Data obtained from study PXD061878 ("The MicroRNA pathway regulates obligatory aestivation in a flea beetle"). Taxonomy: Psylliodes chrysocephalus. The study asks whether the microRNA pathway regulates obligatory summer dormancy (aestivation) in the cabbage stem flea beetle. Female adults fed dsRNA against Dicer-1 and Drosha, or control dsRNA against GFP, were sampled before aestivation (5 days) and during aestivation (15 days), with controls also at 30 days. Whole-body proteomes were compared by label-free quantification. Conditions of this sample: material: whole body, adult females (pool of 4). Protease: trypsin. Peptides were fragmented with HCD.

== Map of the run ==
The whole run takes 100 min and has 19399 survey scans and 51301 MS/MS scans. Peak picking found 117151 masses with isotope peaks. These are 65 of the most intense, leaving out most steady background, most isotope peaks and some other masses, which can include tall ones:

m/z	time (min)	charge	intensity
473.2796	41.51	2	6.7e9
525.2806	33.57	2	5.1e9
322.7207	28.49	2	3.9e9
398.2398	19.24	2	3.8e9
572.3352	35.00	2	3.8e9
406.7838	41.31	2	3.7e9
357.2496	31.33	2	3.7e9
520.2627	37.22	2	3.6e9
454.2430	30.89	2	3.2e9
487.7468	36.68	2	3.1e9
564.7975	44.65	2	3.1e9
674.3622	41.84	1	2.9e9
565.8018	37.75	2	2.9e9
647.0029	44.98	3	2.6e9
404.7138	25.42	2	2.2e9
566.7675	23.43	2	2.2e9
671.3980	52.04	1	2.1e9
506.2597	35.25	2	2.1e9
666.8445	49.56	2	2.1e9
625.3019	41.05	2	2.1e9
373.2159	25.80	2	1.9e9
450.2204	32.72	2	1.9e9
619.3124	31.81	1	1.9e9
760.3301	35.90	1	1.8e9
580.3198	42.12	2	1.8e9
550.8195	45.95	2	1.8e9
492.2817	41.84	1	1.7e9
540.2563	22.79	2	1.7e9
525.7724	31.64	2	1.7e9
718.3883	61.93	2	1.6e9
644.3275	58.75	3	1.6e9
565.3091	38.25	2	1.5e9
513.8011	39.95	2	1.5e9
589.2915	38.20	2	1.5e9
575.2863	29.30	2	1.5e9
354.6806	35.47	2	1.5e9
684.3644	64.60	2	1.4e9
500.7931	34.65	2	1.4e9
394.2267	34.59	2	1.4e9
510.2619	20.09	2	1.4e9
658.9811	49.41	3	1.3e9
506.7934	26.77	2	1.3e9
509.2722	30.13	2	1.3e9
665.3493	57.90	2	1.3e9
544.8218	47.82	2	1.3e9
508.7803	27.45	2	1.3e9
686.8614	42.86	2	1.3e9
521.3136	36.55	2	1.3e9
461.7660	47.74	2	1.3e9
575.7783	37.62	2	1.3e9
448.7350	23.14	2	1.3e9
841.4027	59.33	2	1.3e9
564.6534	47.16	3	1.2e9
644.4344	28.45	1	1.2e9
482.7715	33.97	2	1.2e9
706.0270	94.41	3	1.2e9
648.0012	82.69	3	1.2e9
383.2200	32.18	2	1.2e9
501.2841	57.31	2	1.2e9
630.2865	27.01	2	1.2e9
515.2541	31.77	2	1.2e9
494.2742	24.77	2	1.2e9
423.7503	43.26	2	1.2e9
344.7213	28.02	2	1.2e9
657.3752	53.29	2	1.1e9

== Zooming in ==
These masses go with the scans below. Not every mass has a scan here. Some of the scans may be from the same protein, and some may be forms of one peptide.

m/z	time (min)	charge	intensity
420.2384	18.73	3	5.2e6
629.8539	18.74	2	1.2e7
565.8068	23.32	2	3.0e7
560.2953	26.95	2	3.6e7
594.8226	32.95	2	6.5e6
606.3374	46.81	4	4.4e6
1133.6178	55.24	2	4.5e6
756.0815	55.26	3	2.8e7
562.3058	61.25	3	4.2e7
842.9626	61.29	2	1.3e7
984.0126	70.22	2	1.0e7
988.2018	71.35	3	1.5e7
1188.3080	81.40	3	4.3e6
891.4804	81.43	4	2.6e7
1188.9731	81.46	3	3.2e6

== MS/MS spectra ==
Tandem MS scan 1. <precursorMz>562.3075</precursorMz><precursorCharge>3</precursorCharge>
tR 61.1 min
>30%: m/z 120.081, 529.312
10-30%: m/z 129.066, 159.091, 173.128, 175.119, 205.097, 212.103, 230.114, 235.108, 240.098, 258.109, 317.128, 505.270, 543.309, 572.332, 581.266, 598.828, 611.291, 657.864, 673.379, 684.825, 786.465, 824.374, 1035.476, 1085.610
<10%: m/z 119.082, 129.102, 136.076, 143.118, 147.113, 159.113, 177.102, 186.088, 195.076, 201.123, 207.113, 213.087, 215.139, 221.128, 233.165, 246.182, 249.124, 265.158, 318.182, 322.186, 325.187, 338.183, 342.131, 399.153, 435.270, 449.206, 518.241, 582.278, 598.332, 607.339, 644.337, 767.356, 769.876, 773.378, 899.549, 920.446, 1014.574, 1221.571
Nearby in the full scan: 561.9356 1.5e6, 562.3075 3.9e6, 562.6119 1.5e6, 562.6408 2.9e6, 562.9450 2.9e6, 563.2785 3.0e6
Top hit: EQITQADILTHIFR
ID confidence: 99%
Interpreted peaks:
120.081  imm. F
240.098  b2-H2O
673.379  y5
230.114  a2
786.465  y6
598.828  y10-NH3++
258.109  b2
1085.610  y9
543.309  y9++
657.864  y11++
175.119  y1
572.332  y4
1014.574  y8
215.139  internal-IT
598.332  y10-H2O++
607.339  y10++
899.549  y7
322.186  y2
435.270  y3

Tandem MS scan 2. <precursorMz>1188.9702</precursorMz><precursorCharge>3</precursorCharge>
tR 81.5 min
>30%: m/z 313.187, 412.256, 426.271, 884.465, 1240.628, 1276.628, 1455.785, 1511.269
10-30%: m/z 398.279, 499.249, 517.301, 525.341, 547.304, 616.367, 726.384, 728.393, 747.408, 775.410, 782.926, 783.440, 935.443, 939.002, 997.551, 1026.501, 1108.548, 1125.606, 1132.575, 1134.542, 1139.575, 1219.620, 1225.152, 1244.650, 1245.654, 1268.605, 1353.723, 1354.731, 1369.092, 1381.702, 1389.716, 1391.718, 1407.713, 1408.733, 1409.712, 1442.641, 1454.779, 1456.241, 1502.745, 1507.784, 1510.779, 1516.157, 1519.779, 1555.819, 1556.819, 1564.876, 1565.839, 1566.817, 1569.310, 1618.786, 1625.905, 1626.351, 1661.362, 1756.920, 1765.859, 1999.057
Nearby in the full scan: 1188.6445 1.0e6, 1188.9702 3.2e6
Top hit: IQALVQ(+0.98)QGYLHEAILESLTTLDQLHMVEQIK picked at isotope +2
ID confidence: 40%
Could also be: IQALVQQ(+0.98)GYLHEAILESLTTLDQLHMVEQIK picked at isotope +2 35%; IQALVQQGYLHEAILESLTTLDQ(+0.98)LHMVEQIK picked at isotope +2 10%
Interpreted peaks, assuming the first:
313.187  b3
426.271  b4
1455.785  y12 isotope
1511.269  y26-NH3++
1240.628  y10
884.465  y7
412.256  internal-QALV
1556.819  y13 isotope
1569.310  y27++
517.301  y4
1565.839  b14
1555.819  y13
1661.362  y29++
1519.779  y26++
525.341  b5
1454.779  y12
747.408  y6
1408.733  b25++
1354.731  y11 isotope
1353.723  y11
616.367  y5
1125.606  y9
398.279  a4
1381.702  b12
1510.779  y26-H2O++
939.002  b17-H2O++
997.551  y8

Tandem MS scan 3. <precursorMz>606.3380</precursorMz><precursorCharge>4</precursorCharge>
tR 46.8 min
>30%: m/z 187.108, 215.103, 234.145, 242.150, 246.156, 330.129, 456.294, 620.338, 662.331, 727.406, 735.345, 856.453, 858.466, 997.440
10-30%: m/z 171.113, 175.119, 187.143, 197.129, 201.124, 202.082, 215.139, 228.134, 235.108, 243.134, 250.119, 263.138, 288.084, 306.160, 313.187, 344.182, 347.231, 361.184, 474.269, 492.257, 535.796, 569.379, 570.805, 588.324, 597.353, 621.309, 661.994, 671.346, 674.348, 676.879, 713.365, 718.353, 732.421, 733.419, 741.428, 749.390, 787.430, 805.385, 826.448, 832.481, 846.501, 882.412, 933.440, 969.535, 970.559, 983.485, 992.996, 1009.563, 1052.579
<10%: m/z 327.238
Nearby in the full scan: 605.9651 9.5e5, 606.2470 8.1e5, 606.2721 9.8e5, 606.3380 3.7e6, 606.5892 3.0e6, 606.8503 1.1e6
Top hit: RVTVIGDDITIVGNHGSEIVISK
ID confidence: 99%
Interpreted peaks:
856.453  b8
620.338  y12++
727.406  b14++
456.294  b4
234.145  y2
569.379  b5
570.805  y11++
215.139  y4-NH3++
676.879  y13++
741.428  b7
288.084  internal-GDD
347.231  y3
969.535  b9
535.796  b10++
832.481  y8
1052.579  b10-H2O

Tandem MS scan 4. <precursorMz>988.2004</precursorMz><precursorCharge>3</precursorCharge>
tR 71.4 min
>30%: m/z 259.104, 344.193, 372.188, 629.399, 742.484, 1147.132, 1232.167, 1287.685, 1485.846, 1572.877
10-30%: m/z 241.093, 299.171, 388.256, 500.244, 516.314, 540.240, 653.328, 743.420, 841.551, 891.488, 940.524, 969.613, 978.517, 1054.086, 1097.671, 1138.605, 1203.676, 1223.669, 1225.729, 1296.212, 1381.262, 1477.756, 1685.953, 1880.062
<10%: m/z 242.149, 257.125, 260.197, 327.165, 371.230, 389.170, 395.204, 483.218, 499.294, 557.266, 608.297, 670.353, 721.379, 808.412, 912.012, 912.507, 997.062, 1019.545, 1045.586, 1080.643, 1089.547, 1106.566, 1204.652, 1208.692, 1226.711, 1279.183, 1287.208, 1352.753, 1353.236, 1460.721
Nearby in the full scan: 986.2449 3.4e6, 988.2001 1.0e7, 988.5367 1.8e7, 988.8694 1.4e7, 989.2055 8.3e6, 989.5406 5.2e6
Top hit: NSGIQGLWNIGHLSPYQQQVLLQQIK
ID confidence: 99%
Interpreted peaks:
259.104  b3
1147.132  y19++
1287.685  y22-NH3++
1485.846  y12
742.484  y6
372.188  b4
344.193  a4
1572.877  y13
629.399  y5
1296.212  y22++
1054.086  y18++
841.551  y7
516.314  y4
743.420  y12++
940.524  y16++
1097.671  y9
969.613  y8
388.256  y3
241.093  b3-H2O
1203.676  y20++
1477.756  b14
653.328  b7-NH3
540.240  b6-NH3
1685.953  y14
500.244  b5
1223.669  y21-NH3++
299.171  internal-GIQ
1138.605  y19-NH3++
1225.729  y10
1381.262  y24++
912.507  y15++ isotope
997.062  y17++
1287.208  y22-H2O++
912.012  y15++
260.197  y2
1080.643  y9-NH3
371.230  y3-NH3
257.125  internal-QQ
242.149  internal-IQ
1352.753  y23++
483.218  b5-NH3
670.353  b7
395.204  internal-GHLS
557.266  b6
1460.721  b14-NH3
1208.692  y10-NH3

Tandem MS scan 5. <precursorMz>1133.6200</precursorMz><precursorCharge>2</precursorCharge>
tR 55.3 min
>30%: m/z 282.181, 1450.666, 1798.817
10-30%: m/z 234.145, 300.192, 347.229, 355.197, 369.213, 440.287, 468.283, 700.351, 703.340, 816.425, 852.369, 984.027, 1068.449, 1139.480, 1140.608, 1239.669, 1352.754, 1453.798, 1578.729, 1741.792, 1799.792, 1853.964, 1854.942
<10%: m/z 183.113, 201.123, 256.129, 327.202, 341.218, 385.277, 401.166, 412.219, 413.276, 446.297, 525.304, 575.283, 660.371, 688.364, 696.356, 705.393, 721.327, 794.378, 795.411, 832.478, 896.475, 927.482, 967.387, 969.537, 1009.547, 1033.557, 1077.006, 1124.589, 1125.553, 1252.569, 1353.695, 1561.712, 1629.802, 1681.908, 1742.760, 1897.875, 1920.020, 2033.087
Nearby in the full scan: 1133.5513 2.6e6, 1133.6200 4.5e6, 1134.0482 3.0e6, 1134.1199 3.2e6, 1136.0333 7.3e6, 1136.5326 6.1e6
Compared with scan 3, the neutral mass is about 156.10 Da lighter. Recurring here: that scan's y2, y3 and y8. Shifted by that mass: scan 3's b4 to 300.192 (b3 here), b5 to 413.276 (b4 here), b8 to 700.351 (b7 here).
Top hit: VTVIGDDITIVGNHGSEIVISK
ID confidence: 99%
Interpreted peaks:
282.181  b3-H2O
1140.608  y11
1239.669  y12
1453.798  y14
234.145  y2
1853.964  y18
347.229  y3
300.192  b3
1352.754  y13
700.351  b7
984.027  y19++
446.297  y4
896.475  b9-H2O
832.478  y8
927.482  y18++
1920.020  b19
401.166  internal-IGDD
413.276  b4
201.123  b2
969.537  y9
183.113  b2-H2O
1033.557  y20++
1009.547  b10-H2O
2033.087  b20
1681.908  y16
Looks chimeric with: IPSAVGYQPTLATDMGTMQER/2 at m/z 1133.54, with b4 369.213, b5 468.283, b6 525.304, b7 688.364, y6 721.327, b8 816.425, y7 852.369, y9 1068.449, y10 1139.480, y11 1252.569, y13 1450.666, y14 1578.729, y15 1741.792, y16 1798.817, y17 1897.875

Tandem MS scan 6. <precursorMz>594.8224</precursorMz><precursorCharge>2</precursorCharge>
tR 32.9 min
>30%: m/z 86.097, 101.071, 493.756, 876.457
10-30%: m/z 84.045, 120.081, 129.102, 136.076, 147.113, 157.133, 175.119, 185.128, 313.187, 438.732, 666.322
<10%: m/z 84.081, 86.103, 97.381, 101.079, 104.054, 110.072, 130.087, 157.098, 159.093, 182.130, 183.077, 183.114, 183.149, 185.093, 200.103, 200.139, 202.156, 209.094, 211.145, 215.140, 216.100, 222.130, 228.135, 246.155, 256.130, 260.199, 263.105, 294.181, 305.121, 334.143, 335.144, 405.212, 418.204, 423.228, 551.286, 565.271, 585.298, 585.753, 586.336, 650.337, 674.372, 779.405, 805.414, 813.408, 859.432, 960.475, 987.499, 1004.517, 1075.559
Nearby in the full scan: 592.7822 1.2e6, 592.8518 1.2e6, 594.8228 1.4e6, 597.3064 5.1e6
Top hit: LAQPLTFNER
ID confidence: 99%
Interpreted peaks:
876.457  y7
101.071  imm. Q
86.097  imm. L/I
493.756  y8-H2O++
185.128  b2
84.045  imm. E-H2O
157.133  a2
666.322  y5
120.081  imm. F
313.187  b3
175.119  y1
438.732  y7++
565.271  y4
779.405  y6
183.149  internal-PL-CO
200.103  internal-AQ
418.204  y3
1004.517  y8
859.432  y7-NH3
211.145  internal-PL
215.140  internal-LT
1075.559  y9

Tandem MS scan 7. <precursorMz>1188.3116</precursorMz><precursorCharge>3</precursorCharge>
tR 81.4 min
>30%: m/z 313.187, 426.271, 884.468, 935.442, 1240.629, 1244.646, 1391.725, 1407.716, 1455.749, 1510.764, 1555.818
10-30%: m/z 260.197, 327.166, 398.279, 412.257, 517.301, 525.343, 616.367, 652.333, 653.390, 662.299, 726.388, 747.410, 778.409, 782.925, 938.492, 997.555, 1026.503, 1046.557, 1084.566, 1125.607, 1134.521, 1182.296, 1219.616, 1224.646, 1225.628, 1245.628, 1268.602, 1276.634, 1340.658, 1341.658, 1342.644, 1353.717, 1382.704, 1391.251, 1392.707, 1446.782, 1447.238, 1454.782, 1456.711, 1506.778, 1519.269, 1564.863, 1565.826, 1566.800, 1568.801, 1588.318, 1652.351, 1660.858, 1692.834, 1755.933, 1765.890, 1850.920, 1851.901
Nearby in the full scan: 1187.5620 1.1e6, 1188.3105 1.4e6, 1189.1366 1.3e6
Top hit: IQALVQQGYLHEAILESLTTLDQLHMVEQIK picked at isotope +1
ID confidence: 99%
Interpreted peaks:
313.187  b3
884.468  y7
1240.629  y10
1555.818  y13
426.271  b4
1510.764  y26-NH3++
412.257  internal-QALV
1454.782  y12
525.343  b5
747.410  y6
1353.717  y11
1568.801  y27++
1391.251  y24++
517.301  y4
1519.269  y26++
1660.858  y29++
1125.607  y9
1755.933  y15
1564.863  b14
726.388  b13++
616.367  y5
938.492  b17-H2O++
997.555  y8
1224.646  y21++
1652.351  y29-NH3++
398.279  a4
1182.296  parent-NH3+++
778.409  y13++
782.925  b14++
1382.704  y24-NH3++
260.197  y2
653.390  b6

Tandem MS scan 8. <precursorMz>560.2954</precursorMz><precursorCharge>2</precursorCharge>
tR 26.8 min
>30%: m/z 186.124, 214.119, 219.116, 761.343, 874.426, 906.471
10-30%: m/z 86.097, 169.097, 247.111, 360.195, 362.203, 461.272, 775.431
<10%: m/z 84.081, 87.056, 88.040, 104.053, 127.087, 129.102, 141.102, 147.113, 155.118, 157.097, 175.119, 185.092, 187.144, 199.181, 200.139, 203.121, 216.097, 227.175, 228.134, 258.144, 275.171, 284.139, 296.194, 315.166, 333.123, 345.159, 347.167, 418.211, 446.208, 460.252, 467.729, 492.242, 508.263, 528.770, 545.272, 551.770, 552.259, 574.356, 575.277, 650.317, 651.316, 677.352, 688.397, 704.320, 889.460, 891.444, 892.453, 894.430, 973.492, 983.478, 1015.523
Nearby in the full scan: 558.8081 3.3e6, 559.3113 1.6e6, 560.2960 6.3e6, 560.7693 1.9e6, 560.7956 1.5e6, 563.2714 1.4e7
Top hit: NVMSNIVSQK
ID confidence: 99%
Interpreted peaks:
186.124  a2
214.119  b2
906.471  y8
86.097  imm. L/I
362.203  y3
775.431  y7
461.272  y4
129.102  y1-H2O
104.053  imm. M
147.113  y1
228.134  internal-NI
446.208  internal-MSNI
345.159  b3
315.166  internal-SNI
688.397  y6
258.144  y2-NH3
275.171  y2
216.097  internal-SQ
333.123  internal-MSN
87.056  a1
200.139  internal-NI-CO
84.081  imm. K-NH3
574.356  y5
Looks chimeric with: M(+15.99)VLGEDIGDR/2 at m/z 560.77, with y1 175.119, b2 247.111, y3 347.167, b3 360.195, y4 460.252, y5 575.277, y6 704.320, y7 761.343, y8 874.426, y9 973.492

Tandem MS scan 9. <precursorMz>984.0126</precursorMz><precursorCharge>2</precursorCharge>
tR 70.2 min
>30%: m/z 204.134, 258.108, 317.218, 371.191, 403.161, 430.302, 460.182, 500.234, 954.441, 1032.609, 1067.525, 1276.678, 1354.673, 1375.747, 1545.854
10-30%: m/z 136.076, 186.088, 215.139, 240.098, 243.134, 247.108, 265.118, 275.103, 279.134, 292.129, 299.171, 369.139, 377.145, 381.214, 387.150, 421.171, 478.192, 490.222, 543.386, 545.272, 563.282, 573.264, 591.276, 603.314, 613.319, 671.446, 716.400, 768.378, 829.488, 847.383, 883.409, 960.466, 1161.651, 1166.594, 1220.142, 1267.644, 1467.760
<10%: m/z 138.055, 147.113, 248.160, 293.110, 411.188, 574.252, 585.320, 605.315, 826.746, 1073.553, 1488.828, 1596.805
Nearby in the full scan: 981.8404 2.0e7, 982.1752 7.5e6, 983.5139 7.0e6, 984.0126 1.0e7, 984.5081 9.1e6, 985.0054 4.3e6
Top hit: EYQGLVDEPTYQILLGK picked at isotope +1
ID confidence: 99%
Interpreted peaks:
460.182  b4-H2O
1276.678  y11
1032.609  y9
1375.747  y12
403.161  b3-H2O
204.134  y2
430.302  y4
317.218  y3
1545.854  y14
478.192  b4
275.103  b2-H2O
265.118  a2
1161.651  y10
292.129  internal-YQ
573.264  b5-H2O
563.282  a5
591.276  b5
299.171  internal-QGL
603.314  internal-PTYQI
543.386  y5
421.171  b3
716.400  internal-PTYQIL
186.088  internal-QG
671.446  y6
136.076  imm. Y
293.110  b2
574.252  b5-NH3
147.113  y1
1488.828  y13

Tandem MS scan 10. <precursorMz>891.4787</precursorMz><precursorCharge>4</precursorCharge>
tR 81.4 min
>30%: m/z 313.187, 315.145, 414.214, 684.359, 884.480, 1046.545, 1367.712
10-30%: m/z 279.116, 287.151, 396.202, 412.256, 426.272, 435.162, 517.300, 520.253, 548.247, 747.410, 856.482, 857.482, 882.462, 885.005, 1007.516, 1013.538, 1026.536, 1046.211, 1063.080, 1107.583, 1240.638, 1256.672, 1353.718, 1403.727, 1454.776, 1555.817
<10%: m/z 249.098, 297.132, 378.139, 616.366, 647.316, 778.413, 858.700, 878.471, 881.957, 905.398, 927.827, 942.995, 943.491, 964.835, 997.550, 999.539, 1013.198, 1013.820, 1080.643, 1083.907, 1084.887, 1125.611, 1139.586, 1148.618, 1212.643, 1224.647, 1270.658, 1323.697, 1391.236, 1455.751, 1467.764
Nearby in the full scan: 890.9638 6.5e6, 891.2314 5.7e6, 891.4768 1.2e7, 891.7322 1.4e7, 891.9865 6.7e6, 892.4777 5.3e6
Top hit: IQALVQQGYLHEAILESLTTLDQLHMVEQIK picked at isotope +1
ID confidence: 65%
Could also be: IQALVQQ(+0.98)GYLHEAILESLTTLDQLHMVEQIK 25%; IQALVQ(+0.98)QGYLHEAILESLTTLDQLHMVEQIK 5%
A deamidated peptide is hard to tell from a heavier isotope of the unmodified one.
Interpreted peaks, assuming the first:
313.187  b3
414.214  y10+++
1046.545  y27+++ isotope
884.480  y7
1107.583  y29+++
1013.538  y26+++ isotope
1240.638  y10
1046.211  y27+++
426.272  b4
1353.718  y11
1555.817  y13
517.300  y4
412.256  internal-QALV
1454.776  y12
747.410  y6
999.539  y17++
1083.907  y28+++
1224.647  y21++
943.491  y16++ isotope
778.413  y13++
997.550  y8
616.366  y5
1391.236  y24++
1013.198  y26+++
942.995  y16++
1125.611  y9
878.471  y15++
927.827  y24+++

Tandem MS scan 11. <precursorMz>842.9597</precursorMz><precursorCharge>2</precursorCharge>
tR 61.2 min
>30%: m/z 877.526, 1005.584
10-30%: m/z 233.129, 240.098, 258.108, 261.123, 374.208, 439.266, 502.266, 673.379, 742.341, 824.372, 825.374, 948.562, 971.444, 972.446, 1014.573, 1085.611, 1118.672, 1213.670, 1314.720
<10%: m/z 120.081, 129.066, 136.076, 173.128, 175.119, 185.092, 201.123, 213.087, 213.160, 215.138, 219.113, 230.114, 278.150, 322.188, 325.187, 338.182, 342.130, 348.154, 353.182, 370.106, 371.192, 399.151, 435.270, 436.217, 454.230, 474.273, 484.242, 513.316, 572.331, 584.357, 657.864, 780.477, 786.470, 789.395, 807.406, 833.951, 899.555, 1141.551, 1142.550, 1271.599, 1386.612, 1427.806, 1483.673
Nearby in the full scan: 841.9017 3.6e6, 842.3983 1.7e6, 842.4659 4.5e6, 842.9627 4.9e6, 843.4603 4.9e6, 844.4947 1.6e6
Same neutral mass as scan 1, in a different charge state and at about the same time. Recurring here: that scan's y3, y4, y5, y6, y7, y8, y9 and y11++.
Top hit: EQITQADILTHIFR
ID confidence: 90%
Interpreted peaks:
258.108  b2
1314.720  y11
1085.611  y9
240.098  b2-H2O
1014.573  y8
1213.670  y10
673.379  y5
786.470  y6
175.119  y1
454.230  b4-H2O
899.555  y7
1427.806  y12
833.951  parent-H2O++
371.192  b3
572.331  y4
120.081  imm. F
353.182  b3-H2O
230.114  a2
322.188  y2
657.864  y11++
435.270  y3

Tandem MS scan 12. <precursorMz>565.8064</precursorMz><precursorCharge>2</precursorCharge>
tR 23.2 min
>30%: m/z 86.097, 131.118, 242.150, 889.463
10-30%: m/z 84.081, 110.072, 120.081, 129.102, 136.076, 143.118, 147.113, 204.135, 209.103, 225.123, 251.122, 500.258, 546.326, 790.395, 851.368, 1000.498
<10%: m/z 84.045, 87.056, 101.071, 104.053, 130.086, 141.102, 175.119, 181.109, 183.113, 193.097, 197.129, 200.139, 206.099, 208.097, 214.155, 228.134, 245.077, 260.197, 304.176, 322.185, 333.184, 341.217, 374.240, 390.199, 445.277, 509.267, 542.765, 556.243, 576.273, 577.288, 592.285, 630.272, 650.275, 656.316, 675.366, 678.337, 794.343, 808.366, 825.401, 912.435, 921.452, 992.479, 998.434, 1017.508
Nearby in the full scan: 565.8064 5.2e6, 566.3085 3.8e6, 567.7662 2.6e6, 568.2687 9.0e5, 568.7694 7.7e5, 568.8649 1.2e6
Top hit: IQVDETANIK
ID confidence: 99%
Interpreted peaks:
86.097  imm. L/I
242.150  b2
889.463  y8
790.395  y7
225.123  b2-NH3
500.258  y9-H2O++
129.102  y1-H2O
147.113  y1
546.326  y5
84.081  imm. K-NH3
1000.498  y9-NH3
675.366  y6
374.240  y3
445.277  y4
130.086  y1-NH3
214.155  a2
341.217  b3
200.139  internal-QV-CO
245.077  internal-DE
101.071  imm. Q
228.134  internal-QV
260.197  y2
84.045  imm. E-H2O
509.267  y9++
87.056  imm. N

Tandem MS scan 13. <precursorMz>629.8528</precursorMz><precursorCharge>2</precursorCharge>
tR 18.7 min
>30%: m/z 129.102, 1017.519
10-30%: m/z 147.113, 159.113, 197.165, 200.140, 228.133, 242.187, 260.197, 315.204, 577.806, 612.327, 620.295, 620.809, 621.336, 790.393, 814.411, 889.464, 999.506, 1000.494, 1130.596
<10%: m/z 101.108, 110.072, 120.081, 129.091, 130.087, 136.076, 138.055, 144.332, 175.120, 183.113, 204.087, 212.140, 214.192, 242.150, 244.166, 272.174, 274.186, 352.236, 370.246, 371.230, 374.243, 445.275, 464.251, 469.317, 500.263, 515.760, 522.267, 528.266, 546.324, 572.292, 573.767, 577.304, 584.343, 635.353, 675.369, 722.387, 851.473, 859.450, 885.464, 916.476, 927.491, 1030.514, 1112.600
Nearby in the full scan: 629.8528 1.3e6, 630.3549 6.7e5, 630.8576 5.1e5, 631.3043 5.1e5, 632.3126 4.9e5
Compared with scan 12, this peptide measures about 128.09 Da heavier. Recurring here: scan 12's y1, y2, y3, y4, y5, y6, y7 and y8. Moved by the same mass: scan 12's b2 to 370.246 (b3 here), b3 to 469.317 (b4 here).
Top hit: KIQVDETANIK
ID confidence: 99%
Interpreted peaks:
129.102  y1-H2O
1017.519  y9
147.113  y1
889.464  y8
999.506  b9
1130.596  y10
228.133  internal-QV
790.393  y7
200.140  internal-QV-CO
1000.494  y9-NH3
621.336  parent-NH3++
242.187  b2
260.197  y2
130.087  y1-NH3
500.263  b9++
374.243  y3
675.369  y6
370.246  b3
885.464  b8
469.317  b4
214.192  a2
546.324  y5
352.236  b3-H2O
101.108  a1
445.275  y4
1112.600  b10
242.150  internal-IQ
584.343  b5

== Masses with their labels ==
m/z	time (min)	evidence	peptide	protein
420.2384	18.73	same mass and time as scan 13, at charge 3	KIQVDETANIK	Uncharacterized protein (A0A9P0CEA1)
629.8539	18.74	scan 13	KIQVDETANIK	Uncharacterized protein (A0A9P0CEA1)
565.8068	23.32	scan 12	IQVDETANIK	Uncharacterized protein (A0A9P0CEA1)
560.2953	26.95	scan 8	NVMSNIVSQK	Uncharacterized protein (A0A9P0CEA1)
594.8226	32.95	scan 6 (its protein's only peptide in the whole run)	LAQPLTFNER	Peptidase S1 domain-containing protein (A0A9P0CR72) (rests on one peptide)
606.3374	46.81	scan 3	RVTVIGDDITIVGNHGSEIVISK	Uncharacterized protein (A0A9P0CEA1)
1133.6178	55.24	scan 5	VTVIGDDITIVGNHGSEIVISK	Uncharacterized protein (A0A9P0CEA1)
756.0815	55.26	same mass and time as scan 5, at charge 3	VTVIGDDITIVGNHGSEIVISK	Uncharacterized protein (A0A9P0CEA1)
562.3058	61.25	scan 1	EQITQADILTHIFR	Uncharacterized protein (A0A9P0CEA1)
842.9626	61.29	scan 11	EQITQADILTHIFR	Uncharacterized protein (A0A9P0CEA1)
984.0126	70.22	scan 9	EYQGLVDEPTYQILLGK picked at isotope +1	Uncharacterized protein (A0A9P0CEA1)
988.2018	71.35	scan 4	NSGIQGLWNIGHLSPYQQQVLLQQIK	Uncharacterized protein (A0A9P0CEA1)
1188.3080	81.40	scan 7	IQALVQQGYLHEAILESLTTLDQLHMVEQIK picked at isotope +1	Uncharacterized protein (A0A9P0CEA1)
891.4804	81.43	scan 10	IQALVQQGYLHEAILESLTTLDQLHMVEQIK picked at isotope +1 (uncertain)	Uncharacterized protein (A0A9P0CEA1)
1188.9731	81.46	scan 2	IQALVQ(+0.98)QGYLHEAILESLTTLDQLHMVEQIK picked at isotope +2 (uncertain)	Uncharacterized protein (A0A9P0CEA1)

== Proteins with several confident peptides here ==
- Scans 1, 2, 3, 4, 5, 7, 8, 9, 10, 11, 12 and 13: 9 peptides of Uncharacterized protein (PSYICH_LOCUS1579, A0A9P0CEA1). These scans cover residues 23-45, 66-76, 94-155, 161-170 and 211-236 of its 431 residues.